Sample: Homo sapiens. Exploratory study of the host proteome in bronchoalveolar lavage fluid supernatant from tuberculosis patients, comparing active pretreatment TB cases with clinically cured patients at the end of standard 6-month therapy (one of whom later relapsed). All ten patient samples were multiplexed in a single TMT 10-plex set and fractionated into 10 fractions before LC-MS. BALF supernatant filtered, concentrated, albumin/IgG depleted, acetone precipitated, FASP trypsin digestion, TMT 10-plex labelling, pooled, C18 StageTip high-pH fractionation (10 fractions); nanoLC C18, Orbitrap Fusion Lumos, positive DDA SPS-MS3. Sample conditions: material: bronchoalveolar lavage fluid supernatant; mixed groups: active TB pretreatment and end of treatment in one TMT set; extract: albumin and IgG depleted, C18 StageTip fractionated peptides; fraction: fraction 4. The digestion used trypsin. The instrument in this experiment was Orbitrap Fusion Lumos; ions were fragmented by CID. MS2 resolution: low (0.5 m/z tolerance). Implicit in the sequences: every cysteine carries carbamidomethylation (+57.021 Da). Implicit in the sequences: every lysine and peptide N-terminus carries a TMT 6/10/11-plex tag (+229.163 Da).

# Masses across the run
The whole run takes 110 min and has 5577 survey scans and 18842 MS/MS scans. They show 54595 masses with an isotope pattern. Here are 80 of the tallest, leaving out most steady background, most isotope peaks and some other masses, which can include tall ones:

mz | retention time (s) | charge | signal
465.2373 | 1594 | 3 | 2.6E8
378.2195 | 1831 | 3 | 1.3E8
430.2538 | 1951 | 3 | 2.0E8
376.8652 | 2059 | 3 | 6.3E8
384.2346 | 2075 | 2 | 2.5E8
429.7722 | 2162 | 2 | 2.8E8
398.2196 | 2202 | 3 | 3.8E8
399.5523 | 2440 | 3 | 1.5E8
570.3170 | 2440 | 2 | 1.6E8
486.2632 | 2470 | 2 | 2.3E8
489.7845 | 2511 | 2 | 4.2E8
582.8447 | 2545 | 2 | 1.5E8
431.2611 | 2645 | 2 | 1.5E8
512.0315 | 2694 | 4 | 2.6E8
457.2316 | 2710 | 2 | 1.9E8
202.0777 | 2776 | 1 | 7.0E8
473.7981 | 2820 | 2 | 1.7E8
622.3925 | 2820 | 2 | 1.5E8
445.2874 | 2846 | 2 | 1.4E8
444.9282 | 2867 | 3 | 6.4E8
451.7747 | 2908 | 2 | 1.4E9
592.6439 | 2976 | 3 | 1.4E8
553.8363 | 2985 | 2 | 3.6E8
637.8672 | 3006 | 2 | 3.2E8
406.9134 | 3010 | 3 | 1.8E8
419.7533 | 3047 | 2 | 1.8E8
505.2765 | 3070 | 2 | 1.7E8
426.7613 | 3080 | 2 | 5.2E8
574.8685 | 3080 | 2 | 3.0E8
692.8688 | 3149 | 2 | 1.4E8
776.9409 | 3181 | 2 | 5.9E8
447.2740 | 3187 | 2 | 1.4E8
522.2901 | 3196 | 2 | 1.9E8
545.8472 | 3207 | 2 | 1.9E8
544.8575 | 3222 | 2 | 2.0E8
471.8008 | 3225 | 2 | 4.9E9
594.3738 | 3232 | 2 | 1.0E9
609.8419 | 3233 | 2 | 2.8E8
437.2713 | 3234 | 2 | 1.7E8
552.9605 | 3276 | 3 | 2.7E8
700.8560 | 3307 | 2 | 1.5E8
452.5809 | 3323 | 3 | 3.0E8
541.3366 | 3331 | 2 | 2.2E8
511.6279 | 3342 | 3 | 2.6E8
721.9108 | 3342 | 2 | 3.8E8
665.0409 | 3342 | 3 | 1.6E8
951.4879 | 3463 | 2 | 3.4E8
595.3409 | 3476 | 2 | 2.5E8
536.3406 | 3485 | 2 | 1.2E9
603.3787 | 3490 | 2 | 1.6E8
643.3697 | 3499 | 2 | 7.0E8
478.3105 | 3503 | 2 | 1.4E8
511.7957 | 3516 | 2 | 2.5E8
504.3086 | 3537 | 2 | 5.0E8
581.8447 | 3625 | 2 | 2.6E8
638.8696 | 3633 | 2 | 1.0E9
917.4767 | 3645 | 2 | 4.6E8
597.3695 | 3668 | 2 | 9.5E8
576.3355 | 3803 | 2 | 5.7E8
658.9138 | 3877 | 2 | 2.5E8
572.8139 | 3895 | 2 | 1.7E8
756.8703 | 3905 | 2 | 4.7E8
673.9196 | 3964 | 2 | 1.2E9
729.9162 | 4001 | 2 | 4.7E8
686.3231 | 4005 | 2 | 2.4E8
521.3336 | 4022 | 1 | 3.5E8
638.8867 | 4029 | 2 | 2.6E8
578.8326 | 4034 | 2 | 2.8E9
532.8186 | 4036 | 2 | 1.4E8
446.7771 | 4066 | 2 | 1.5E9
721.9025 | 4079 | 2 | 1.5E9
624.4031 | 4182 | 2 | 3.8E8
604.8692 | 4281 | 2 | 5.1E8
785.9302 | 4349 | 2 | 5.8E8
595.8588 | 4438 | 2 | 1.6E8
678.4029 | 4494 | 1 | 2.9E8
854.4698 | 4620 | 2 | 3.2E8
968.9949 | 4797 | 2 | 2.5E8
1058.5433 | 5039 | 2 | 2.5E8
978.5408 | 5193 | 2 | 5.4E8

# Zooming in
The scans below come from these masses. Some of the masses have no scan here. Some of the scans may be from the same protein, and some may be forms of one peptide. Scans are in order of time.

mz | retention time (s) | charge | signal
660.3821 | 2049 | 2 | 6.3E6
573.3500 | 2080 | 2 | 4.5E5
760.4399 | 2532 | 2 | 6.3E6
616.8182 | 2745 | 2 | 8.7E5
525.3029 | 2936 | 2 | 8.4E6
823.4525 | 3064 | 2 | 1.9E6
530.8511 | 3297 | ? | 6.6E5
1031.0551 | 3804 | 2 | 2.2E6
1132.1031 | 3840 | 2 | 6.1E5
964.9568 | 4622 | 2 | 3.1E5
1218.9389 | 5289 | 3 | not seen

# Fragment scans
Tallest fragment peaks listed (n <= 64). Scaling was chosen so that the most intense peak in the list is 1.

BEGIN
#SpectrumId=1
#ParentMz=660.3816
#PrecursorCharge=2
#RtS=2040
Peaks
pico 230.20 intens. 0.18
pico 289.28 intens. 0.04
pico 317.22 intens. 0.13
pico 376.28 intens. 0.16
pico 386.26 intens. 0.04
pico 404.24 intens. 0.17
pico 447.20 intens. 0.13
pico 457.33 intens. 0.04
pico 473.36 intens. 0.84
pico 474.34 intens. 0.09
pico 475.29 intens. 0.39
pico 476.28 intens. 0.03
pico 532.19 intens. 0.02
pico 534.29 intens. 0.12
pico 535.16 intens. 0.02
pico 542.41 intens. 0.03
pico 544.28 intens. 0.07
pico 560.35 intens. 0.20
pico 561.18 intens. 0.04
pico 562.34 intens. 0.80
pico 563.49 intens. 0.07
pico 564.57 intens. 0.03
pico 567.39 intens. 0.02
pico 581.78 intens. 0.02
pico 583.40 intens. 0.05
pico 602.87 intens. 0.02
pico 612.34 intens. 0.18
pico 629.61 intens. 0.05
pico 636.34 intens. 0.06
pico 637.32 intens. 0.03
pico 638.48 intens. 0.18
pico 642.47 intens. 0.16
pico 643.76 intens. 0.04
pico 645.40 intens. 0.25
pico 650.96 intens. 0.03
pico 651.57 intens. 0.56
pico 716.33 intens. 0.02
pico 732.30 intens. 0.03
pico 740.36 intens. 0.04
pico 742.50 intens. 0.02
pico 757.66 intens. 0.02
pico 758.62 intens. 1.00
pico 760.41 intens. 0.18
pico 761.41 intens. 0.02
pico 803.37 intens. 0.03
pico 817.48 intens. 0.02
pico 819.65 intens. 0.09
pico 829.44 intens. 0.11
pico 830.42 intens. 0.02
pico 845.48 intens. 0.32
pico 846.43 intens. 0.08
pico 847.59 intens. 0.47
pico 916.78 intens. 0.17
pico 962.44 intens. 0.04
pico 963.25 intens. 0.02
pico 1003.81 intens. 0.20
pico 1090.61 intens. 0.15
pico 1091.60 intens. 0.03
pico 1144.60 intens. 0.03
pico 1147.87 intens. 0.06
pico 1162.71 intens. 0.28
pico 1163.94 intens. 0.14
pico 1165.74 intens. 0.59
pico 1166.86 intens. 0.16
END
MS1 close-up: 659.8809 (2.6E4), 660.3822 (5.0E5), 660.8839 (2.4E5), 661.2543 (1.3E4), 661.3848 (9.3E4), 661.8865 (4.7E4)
Assignment: SSASPTSPK
Conf.: secure, 99%
Source protein: Immunoglobulin alpha-2 heavy chain (P0DOX2)
Ion assignments: 289.28 a1, 317.22 b1, 376.28 y1 or a2, 386.26 b2-H2O, 404.24 b2, 447.20 a3, 457.33 b3-H2O, 473.36 y2, 474.34 y2 isotope, 475.29 b3, 476.28 b3 isotope, 534.29 a4, 542.41 y3-H2O, 544.28 b4-H2O, 560.35 y3, 561.18 y3 isotope, 562.34 b4, 563.49 b4 isotope, 651.57 prec-H2O++, 742.50 b6-H2O, 758.62 y5, 760.41 b6, 761.41 b6 isotope, 829.44 b7-H2O, 845.48 y6, 846.43 y6 isotope, 847.59 b7

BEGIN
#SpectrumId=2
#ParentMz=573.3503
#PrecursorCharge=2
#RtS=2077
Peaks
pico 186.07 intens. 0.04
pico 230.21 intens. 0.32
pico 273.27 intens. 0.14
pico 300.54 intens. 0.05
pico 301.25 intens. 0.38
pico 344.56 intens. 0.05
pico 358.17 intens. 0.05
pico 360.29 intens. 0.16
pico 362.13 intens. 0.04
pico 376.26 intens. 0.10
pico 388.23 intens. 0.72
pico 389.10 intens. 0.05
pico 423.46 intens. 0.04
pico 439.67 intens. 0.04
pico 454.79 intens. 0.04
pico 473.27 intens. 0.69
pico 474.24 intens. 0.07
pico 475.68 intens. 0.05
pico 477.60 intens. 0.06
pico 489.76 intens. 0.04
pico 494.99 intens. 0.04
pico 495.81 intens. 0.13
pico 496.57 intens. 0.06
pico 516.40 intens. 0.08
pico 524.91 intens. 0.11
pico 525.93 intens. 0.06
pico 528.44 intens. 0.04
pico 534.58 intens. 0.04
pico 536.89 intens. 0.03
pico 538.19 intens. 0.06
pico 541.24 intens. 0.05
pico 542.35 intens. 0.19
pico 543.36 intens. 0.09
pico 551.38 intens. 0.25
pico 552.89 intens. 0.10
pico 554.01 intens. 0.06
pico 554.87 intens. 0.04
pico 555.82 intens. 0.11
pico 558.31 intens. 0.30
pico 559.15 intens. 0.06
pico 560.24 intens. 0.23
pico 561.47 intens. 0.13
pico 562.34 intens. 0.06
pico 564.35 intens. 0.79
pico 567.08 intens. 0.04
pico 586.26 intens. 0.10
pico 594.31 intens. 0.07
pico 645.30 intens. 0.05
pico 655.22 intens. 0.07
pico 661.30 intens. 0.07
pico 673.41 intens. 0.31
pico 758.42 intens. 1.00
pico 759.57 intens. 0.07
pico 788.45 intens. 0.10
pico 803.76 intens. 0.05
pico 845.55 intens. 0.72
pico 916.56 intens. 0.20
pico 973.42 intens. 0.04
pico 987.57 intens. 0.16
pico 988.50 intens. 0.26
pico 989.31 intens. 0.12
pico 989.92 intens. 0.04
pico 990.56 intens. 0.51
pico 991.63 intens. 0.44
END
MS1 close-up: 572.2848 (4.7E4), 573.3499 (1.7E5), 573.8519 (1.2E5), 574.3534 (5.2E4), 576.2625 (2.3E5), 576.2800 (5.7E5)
Against scan 1, this peptide measures about 174.06 Da lighter. Shared peaks include scan 1's y2, y3, y5 and y6. Moved by the same mass: that scan's b3 to 301.25 (b1 here), b4 to 388.23 (b2 here), b6 to 586.26 (b4 here), b7 to 673.41 (b5 here).
Assignment: ASPTSPK
Conf.: secure, 99%
Source protein: Immunoglobulin alpha-2 heavy chain (P0DOX2) (or a close relative)
Ion assignments: 273.27 a1, 301.25 b1, 358.17 y1-H2O, 360.29 a2, 376.26 y1, 388.23 b2, 389.10 b2 isotope, 423.46 y6++, 473.27 y2, 474.24 y2 isotope, 542.35 y3-H2O, 560.24 y3, 564.35 prec-H2O++, 586.26 b4, 655.22 b5-H2O, 661.30 y4, 673.41 b5, 758.42 y5, 759.57 y5 isotope, 845.55 y6

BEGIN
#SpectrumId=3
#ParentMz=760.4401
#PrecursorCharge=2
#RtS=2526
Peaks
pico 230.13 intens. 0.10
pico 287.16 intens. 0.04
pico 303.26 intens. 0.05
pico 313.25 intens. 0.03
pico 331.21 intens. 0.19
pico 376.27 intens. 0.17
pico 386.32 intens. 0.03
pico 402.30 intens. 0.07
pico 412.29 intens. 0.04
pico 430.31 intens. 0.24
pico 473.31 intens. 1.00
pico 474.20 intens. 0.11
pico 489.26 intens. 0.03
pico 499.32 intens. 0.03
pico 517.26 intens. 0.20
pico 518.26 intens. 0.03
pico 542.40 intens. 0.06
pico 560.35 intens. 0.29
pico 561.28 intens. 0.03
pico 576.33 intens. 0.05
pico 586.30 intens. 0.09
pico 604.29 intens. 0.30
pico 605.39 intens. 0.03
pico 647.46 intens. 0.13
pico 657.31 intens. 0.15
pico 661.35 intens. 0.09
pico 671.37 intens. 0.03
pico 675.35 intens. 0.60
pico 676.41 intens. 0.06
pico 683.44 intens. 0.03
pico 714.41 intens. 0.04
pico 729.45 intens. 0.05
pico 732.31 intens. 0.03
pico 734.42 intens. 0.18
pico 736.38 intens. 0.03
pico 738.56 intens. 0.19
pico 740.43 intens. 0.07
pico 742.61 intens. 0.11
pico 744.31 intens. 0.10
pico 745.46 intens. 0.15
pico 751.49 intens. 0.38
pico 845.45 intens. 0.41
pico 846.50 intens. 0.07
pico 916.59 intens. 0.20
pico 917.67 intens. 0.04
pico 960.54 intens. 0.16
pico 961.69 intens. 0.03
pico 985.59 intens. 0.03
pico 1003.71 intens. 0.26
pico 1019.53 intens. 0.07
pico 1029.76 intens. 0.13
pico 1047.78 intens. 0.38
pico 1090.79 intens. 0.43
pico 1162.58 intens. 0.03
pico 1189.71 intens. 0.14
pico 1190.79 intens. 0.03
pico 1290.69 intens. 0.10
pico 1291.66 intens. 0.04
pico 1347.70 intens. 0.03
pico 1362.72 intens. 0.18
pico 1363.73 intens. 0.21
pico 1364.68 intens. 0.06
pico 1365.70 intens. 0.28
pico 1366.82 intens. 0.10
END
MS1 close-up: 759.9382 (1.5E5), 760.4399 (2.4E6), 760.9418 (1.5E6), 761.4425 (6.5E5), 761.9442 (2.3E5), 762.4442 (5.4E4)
Against scan 1, the neutral mass is about 200.12 Da heavier. Shared peaks include scan 1's y2, y3 and y6. Moved by the same mass: scan 1's b1 to 517.26 (b3 here), b2 to 604.29 (b4 here), b3 to 675.35 (b5 here), b6 to 960.54 (b8 here).
Assignment: TVSSASPTSPK
Conf.: secure, 99%
Source protein: Immunoglobulin alpha-2 heavy chain (P0DOX2)
Ion assignments: 303.26 a1, 331.21 b1, 376.27 y1, 402.30 a2, 412.29 b2-H2O, 430.31 b2, 473.31 y2, 474.20 y2 isotope, 489.26 a3, 499.32 b3-H2O, 517.26 b3, 518.26 b3 isotope, 542.40 y3-H2O, 560.35 y3, 561.28 y3 isotope, 576.33 a4, 586.30 b4-H2O, 604.29 b4, 605.39 b4 isotope, 657.31 b5-H2O, 661.35 y4, 675.35 b5, 676.41 b5 isotope, 734.42 a6, 740.43 y5-H2O, 744.31 b6-H2O, 751.49 prec-H2O++, 845.45 y6, 846.50 y6 isotope, 916.59 y7, 917.67 y7 isotope, 960.54 b8, 961.69 b8 isotope, 985.59 y8-H2O, 1003.71 y8, 1019.53 a9, 1090.79 y9, 1189.71 y10, 1190.79 y10 isotope

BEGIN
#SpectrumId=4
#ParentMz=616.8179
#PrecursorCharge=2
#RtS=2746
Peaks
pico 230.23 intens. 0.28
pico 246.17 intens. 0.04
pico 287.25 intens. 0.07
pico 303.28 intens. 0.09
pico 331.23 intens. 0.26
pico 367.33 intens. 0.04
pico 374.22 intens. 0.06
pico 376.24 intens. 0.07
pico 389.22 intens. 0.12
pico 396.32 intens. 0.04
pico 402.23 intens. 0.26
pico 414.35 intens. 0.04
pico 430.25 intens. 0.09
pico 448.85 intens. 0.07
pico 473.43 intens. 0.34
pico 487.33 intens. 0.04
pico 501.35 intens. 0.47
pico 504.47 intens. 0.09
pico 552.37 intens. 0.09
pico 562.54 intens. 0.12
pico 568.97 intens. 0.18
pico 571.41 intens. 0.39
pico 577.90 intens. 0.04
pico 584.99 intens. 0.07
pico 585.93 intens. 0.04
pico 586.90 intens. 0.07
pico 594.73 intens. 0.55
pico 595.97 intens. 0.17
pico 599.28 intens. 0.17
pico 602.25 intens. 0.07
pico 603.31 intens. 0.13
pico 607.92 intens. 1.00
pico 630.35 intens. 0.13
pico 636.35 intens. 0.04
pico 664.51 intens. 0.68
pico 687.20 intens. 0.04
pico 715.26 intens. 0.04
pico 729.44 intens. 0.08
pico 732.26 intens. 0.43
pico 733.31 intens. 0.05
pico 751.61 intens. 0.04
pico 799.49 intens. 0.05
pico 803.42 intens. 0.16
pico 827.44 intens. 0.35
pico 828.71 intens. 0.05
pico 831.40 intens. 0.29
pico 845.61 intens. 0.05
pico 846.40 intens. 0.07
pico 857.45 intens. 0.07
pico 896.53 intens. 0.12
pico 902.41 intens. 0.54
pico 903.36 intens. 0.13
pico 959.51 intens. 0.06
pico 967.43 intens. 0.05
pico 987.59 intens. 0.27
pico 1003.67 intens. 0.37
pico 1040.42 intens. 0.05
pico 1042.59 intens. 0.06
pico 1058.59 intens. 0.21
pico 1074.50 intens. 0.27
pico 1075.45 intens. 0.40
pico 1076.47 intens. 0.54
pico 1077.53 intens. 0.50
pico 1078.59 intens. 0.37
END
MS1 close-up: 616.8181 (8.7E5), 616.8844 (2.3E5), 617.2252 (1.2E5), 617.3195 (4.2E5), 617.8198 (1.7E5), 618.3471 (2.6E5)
Assignment: TAVYYCAR
Conf.: secure, 99%
Source protein: Immunoglobulin alpha-2 heavy chain (P0DOX2) (or a close relative)
Ion assignments: 246.17 y2, 303.28 a1, 331.23 b1, 374.22 a2, 389.22 y3-NH3, 402.23 b2, 473.43 a3, 501.35 b3, 607.92 prec-H2O++, 664.51 b4, 715.26 y5-NH3, 732.26 y5, 733.31 y5 isotope, 799.49 a5, 827.44 b5, 831.40 y6, 902.41 y7, 903.36 y7 isotope, 959.51 a6, 987.59 b6, 1058.59 b7

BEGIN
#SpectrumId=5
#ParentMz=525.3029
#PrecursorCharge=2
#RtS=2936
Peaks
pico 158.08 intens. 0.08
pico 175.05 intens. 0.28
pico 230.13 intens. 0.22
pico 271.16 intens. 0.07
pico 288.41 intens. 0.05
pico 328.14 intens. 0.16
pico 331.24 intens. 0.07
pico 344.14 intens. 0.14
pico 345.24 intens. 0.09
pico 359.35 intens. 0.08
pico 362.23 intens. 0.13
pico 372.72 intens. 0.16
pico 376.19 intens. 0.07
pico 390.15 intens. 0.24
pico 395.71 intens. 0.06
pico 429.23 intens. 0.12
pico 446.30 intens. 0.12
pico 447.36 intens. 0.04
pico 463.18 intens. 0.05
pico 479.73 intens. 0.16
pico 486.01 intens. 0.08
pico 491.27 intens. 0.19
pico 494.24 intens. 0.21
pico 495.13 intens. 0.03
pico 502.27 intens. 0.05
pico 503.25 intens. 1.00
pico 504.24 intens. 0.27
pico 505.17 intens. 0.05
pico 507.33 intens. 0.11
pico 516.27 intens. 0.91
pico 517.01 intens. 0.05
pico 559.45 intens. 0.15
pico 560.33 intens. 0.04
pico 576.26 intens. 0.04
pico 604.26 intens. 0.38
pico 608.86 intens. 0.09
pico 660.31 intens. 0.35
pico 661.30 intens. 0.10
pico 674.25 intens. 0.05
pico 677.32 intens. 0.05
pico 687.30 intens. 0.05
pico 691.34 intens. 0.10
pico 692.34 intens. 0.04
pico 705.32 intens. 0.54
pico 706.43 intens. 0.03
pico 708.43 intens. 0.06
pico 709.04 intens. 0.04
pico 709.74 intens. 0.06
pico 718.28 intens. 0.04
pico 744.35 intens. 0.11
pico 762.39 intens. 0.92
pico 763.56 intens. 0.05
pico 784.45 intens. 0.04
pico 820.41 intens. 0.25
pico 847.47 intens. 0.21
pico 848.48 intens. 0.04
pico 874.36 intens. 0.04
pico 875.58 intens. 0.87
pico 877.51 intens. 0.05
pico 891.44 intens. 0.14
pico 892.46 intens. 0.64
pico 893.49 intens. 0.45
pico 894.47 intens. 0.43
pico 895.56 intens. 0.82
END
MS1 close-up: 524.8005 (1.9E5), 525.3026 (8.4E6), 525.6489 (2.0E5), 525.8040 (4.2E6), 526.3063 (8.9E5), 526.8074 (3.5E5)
Assignment: CTLTGLR
Conf.: secure, 99%
Source protein: Immunoglobulin alpha-2 heavy chain (P0DOX2) (or a close relative)
Ion assignments: 158.08 y1-NH3, 175.05 y1, 328.14 y3-NH3, 362.23 a1, 390.15 b1, 429.23 y4-NH3, 446.30 y4, 447.36 y4 isotope, 463.18 a2, 491.27 b2, 516.27 prec-H2O++, 559.45 y5, 560.33 y5 isotope, 576.26 a3, 604.26 b3, 660.31 y6, 661.30 y6 isotope, 677.32 a4, 687.30 b4-H2O, 705.32 b4, 706.43 b4 isotope, 744.35 b5-H2O, 762.39 b5, 763.56 b5 isotope, 847.47 a6, 875.58 b6

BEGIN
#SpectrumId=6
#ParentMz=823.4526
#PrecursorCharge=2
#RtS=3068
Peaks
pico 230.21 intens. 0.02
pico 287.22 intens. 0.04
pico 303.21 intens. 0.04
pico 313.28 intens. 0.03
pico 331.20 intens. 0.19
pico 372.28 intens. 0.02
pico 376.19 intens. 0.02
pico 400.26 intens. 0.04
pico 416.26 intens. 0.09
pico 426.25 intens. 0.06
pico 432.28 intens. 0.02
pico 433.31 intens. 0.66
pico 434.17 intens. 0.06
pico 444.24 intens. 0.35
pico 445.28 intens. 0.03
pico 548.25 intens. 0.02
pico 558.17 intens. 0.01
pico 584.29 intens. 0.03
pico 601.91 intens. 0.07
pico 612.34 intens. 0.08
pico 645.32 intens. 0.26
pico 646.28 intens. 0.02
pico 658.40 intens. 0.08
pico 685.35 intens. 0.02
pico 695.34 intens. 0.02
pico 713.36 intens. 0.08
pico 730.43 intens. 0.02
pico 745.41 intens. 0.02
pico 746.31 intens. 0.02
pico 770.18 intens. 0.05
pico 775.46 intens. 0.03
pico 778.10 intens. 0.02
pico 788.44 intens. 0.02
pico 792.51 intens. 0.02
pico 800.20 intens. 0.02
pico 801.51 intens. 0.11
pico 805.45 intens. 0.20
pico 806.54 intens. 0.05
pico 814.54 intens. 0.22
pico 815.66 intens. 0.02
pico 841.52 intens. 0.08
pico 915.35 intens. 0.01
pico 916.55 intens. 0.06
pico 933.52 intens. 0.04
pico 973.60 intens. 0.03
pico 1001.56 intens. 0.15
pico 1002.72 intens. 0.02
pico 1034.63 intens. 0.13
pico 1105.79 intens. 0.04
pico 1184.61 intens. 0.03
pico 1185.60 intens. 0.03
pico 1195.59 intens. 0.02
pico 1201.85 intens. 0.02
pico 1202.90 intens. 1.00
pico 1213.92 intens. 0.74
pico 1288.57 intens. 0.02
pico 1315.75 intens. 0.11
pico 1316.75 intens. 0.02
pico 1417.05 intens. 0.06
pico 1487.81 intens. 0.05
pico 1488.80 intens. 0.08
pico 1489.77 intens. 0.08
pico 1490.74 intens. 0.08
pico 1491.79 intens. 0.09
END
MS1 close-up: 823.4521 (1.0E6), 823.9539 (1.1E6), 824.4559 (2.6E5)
Assignment: TLPATQCPDGK
Conf.: secure, 99%
Source protein: Immunoglobulin alpha-2 heavy chain (P0DOX2) (or a close relative)
Ion assignments: 303.21 a1, 331.20 b1, 416.26 a2 or y2-NH3, 426.25 b2-H2O, 433.31 y2, 434.17 y2 isotope, 444.24 b2, 445.28 b2 isotope, 548.25 y3, 584.29 a4, 601.91 y9++, 612.34 b4, 645.32 y4, 646.28 y4 isotope, 658.40 y10++, 713.36 b5, 805.45 y5, 806.54 y5 isotope, 814.54 prec-H2O++, 841.52 b6, 916.55 y6-NH3, 933.52 y6, 973.60 a7, 1001.56 b7, 1002.72 b7 isotope, 1034.63 y7, 1184.61 y9-H2O, 1195.59 b9-H2O, 1202.90 y9, 1213.92 b9, 1315.75 y10, 1316.75 y10 isotope

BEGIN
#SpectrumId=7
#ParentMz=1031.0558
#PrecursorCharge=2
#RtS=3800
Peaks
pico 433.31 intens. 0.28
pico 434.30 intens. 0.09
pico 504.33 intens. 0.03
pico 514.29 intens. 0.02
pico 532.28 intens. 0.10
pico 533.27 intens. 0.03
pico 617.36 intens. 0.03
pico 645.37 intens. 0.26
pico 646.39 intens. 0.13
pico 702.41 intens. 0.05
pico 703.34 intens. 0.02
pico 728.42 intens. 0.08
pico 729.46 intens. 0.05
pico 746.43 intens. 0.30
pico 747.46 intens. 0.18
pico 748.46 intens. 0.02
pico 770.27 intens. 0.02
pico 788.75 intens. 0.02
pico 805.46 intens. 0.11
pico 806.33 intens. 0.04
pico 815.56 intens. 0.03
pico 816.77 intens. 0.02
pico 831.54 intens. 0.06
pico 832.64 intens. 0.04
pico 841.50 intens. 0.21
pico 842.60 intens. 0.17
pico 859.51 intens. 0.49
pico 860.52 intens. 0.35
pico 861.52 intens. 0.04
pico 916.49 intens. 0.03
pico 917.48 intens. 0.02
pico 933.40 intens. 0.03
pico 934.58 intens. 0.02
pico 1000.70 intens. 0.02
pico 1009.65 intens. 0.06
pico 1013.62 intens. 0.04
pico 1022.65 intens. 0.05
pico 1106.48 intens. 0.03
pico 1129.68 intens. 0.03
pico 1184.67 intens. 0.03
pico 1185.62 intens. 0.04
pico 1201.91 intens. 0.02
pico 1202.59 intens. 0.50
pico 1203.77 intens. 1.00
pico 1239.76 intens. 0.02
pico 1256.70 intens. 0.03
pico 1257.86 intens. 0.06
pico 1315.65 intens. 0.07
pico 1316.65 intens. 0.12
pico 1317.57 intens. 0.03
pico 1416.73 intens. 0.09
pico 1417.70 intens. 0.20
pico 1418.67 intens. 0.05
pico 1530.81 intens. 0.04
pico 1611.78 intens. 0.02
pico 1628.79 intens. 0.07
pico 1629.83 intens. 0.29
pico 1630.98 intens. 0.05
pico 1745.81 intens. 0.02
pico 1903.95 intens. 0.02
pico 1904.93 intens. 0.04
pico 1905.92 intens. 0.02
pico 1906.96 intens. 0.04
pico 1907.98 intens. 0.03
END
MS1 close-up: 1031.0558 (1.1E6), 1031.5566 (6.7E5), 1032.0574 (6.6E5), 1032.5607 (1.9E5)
Against scan 6, this peptide measures about 415.21 Da heavier. Shared peaks include scan 6's y2, y5, y6, y9 and y10. Shifted by that mass: that scan's b1 to 746.43 (b5 here), b2 to 859.51 (b6 here), b6 to 1256.70 (b10 here), b9 to 1628.79 (b13 here).
Assignment: SSQLTLPATQCPDGK
Conf.: secure, 99%
Source protein: Immunoglobulin alpha-2 heavy chain (P0DOX2) (or a close relative)
Ion assignments: 433.31 y2, 434.30 y2 isotope, 504.33 a3, 514.29 b3-H2O, 532.28 b3, 533.27 b3 isotope, 617.36 a4, 645.37 y4 or b4, 728.42 b5-H2O, 746.43 b5, 747.46 b5 isotope, 805.46 y5, 806.33 y5 isotope, 831.54 a6, 841.50 b6-H2O, 859.51 b6, 916.49 y6-NH3, 917.48 y6-NH3 isotope, 933.40 y6, 1009.65 b8-H2O, 1184.67 y9-H2O, 1185.62 y9-NH3, 1202.59 y9, 1239.76 b10-NH3, 1256.70 b10, 1315.65 y10, 1416.73 y11 or b11, 1611.78 b13-NH3, 1628.79 b13

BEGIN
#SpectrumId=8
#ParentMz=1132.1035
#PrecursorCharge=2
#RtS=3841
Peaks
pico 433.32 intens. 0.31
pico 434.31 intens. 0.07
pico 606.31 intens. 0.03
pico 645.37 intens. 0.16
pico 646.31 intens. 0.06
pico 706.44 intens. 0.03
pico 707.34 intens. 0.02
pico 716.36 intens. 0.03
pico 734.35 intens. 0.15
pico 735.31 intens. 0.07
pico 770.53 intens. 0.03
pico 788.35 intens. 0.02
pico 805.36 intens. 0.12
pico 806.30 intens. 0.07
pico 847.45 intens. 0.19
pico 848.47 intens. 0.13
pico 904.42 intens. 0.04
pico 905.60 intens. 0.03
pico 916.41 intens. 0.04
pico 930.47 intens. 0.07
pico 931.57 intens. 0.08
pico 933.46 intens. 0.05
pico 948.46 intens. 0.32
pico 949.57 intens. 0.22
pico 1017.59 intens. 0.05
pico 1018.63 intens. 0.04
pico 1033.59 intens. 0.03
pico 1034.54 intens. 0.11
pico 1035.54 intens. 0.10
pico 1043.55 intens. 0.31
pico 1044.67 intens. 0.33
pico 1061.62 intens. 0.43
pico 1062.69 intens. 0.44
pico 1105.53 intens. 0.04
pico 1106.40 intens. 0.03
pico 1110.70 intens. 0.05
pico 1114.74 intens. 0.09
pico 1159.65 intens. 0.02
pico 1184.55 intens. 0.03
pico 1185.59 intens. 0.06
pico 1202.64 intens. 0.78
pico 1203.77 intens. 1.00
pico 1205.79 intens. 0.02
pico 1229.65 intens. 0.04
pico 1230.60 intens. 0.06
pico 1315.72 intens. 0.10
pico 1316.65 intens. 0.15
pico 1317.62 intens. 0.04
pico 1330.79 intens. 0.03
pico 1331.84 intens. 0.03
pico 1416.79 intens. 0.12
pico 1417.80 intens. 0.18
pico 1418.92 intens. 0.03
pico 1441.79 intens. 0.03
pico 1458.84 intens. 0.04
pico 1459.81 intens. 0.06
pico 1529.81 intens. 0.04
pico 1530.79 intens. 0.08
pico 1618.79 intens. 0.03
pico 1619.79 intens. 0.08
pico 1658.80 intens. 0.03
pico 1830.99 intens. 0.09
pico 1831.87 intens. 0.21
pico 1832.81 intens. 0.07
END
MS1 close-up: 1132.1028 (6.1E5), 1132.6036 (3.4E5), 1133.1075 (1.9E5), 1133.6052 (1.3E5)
Relative to scan 7, the neutral mass is about 202.10 Da heavier. Shared peaks include scan 7's y2, y5, y6, y9 and y10. Moved by the same mass: that scan's b3 to 734.35 (b5 here), b5 to 948.46 (b7 here), b6 to 1061.62 (b8 here), b10 to 1458.84 (b12 here), b13 to 1830.99 (b15 here).
Assignment: TTSSQLTLPATQCPDGK
Conf.: secure, 99%
Source protein: Immunoglobulin alpha-2 heavy chain (P0DOX2) (or a close relative)
Ion assignments: 433.32 y2, 434.31 y2 isotope, 606.31 b4, 645.37 y4, 646.31 y4 isotope, 706.44 a5, 716.36 b5-H2O, 734.35 b5, 735.31 b5 isotope, 788.35 y5-NH3, 805.36 y5, 806.30 y5 isotope, 847.45 b6, 930.47 b7-H2O, 931.57 b7-NH3, 933.46 y6, 948.46 b7, 949.57 b7 isotope, 1017.59 y7-NH3, 1018.63 y7-NH3 isotope, 1033.59 a8, 1034.54 y7, 1035.54 y7 isotope, 1043.55 b8-H2O, 1044.67 b8-NH3, 1061.62 b8, 1105.53 y8, 1106.40 y8 isotope, 1184.55 y9-H2O, 1185.59 y9-NH3, 1202.64 y9, 1229.65 b10, 1315.72 y10, 1330.79 b11, 1416.79 y11, 1441.79 b12-NH3, 1458.84 b12, 1529.81 y12, 1618.79 b13, 1830.99 b15, 1831.87 y15, 1832.81 y15 isotope

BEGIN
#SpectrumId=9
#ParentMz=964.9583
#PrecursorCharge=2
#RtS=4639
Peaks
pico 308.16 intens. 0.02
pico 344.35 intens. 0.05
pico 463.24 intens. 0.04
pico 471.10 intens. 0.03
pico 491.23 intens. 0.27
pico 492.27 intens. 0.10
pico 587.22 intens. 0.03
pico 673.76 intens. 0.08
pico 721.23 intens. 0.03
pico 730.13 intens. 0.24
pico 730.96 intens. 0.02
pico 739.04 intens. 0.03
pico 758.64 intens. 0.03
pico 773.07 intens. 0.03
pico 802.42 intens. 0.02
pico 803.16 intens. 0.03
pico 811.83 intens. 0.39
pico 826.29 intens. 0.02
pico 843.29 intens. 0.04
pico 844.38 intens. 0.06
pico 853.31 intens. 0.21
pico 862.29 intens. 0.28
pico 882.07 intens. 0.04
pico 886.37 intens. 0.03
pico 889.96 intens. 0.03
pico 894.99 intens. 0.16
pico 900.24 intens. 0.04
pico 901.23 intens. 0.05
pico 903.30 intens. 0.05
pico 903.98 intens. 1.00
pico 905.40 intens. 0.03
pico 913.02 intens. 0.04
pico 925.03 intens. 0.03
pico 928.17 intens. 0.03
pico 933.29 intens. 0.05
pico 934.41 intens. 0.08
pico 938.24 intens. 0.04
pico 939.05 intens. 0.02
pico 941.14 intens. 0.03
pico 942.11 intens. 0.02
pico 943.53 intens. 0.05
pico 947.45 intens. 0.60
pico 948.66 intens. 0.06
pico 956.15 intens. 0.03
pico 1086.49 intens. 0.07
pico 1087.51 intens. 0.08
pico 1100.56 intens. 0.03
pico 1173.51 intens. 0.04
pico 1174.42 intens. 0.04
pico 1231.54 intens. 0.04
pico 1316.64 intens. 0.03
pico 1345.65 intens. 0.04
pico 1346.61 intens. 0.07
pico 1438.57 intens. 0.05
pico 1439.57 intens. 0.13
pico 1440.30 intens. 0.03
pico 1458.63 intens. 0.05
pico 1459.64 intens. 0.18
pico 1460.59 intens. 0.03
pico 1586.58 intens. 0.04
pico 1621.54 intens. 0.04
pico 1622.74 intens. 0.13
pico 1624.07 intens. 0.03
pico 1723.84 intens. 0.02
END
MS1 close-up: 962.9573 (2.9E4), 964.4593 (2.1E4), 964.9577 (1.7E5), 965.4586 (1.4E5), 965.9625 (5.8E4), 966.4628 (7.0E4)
Assignment: NFPPSQDASGDLYTTS
Conf.: probable, 90%
Source protein: Immunoglobulin alpha-2 heavy chain (P0DOX2) (or a close relative)
Ion assignments: 308.16 y3, 344.35 b1, 463.24 a2, 471.10 y4, 491.23 b2, 492.27 b2 isotope, 843.29 y8, 956.15 prec-H2O++, 1086.49 b8, 1173.51 b9, 1345.65 b11, 1438.57 y14, 1458.63 b12, 1621.54 b13

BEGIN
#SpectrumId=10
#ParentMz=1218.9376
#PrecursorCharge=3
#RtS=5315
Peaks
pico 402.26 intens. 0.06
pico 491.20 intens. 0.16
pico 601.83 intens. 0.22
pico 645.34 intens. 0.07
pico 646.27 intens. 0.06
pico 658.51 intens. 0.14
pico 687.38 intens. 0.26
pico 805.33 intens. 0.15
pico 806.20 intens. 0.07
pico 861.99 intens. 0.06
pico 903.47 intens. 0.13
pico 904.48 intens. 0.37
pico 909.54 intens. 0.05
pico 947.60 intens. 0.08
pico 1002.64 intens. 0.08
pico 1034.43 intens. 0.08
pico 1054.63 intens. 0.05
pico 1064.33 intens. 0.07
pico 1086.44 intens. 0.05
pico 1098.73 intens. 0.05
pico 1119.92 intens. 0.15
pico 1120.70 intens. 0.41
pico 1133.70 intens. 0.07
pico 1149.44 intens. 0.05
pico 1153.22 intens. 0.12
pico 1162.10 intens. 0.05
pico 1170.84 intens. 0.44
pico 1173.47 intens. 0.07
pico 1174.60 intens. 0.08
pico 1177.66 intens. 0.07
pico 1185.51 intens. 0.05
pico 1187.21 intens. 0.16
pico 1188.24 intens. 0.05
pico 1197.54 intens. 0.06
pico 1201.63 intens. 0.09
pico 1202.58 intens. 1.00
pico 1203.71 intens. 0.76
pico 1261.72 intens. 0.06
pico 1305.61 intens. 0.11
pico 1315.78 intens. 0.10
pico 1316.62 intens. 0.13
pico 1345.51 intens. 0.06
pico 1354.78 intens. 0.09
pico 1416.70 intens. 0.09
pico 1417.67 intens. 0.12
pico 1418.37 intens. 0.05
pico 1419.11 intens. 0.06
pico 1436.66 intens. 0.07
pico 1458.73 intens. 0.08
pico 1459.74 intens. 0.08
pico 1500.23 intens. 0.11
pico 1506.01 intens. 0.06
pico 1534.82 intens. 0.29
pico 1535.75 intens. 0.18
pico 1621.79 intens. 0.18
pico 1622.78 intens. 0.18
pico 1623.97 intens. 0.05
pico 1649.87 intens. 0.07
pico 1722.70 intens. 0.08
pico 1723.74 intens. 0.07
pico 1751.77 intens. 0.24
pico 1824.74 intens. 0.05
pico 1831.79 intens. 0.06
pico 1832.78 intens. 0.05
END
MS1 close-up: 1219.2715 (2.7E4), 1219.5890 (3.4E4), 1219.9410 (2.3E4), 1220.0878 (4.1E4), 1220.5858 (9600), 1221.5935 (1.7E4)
Against scan 8, the neutral mass is about 1391.60 Da heavier. Shared peaks include that scan's y4, y5, y7, y9, y10, y11 and y15.
Assignment: NFPPSQDASGDLYTTSSQLTLPATQCPDGK
Conf.: probable, 90%
Source protein: Immunoglobulin alpha-2 heavy chain (P0DOX2) (or a close relative)
Ion assignments: 491.20 b2, 601.83 y9++, 645.34 y4, 658.51 y10++, 805.33 y5, 806.20 y5 isotope, 903.47 b15-H2O++, 1034.43 y7, 1054.63 b18-H2O++, 1086.44 b8, 1119.92 b19++, 1170.84 b20++, 1173.47 b9, 1185.51 y9-NH3, 1202.58 y9, 1203.71 y9 isotope, 1315.78 y10, 1345.51 b11, 1416.70 y11, 1458.73 b12, 1459.74 b12 isotope, 1506.01 b26++, 1621.79 b13, 1622.78 b13 isotope, 1722.70 b14, 1723.74 b14 isotope, 1831.79 y15, 1832.78 y15 isotope

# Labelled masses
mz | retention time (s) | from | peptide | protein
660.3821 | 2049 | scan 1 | SSASPTSPK | Immunoglobulin alpha-2 heavy chain (P0DOX2)
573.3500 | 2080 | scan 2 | ASPTSPK | Immunoglobulin alpha-2 heavy chain (P0DOX2) (or a close relative)
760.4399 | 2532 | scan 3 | TVSSASPTSPK | Immunoglobulin alpha-2 heavy chain (P0DOX2)
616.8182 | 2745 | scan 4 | TAVYYCAR | Immunoglobulin alpha-2 heavy chain (P0DOX2) (or a close relative)
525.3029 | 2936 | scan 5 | CTLTGLR | Immunoglobulin alpha-2 heavy chain (P0DOX2) (or a close relative)
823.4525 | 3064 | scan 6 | TLPATQCPDGK | Immunoglobulin alpha-2 heavy chain (P0DOX2) (or a close relative)
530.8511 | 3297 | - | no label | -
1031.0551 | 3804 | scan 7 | SSQLTLPATQCPDGK | Immunoglobulin alpha-2 heavy chain (P0DOX2) (or a close relative)
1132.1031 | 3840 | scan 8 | TTSSQLTLPATQCPDGK | Immunoglobulin alpha-2 heavy chain (P0DOX2) (or a close relative)
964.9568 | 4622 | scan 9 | NFPPSQDASGDLYTTS | Immunoglobulin alpha-2 heavy chain (P0DOX2) (or a close relative)
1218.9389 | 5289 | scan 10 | NFPPSQDASGDLYTTSSQLTLPATQCPDGK | Immunoglobulin alpha-2 heavy chain (P0DOX2) (or a close relative)

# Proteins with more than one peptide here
- Scans 1, 2, 3, 4, 5, 6, 7, 8, 9 and 10: 10 peptides of Immunoglobulin alpha-2 heavy chain (P0DOX2). These scans cover residues 90-97, 112-122, 167-196 and 249-255 of its 455 residues. 8 of the peptides could also come from a close relative.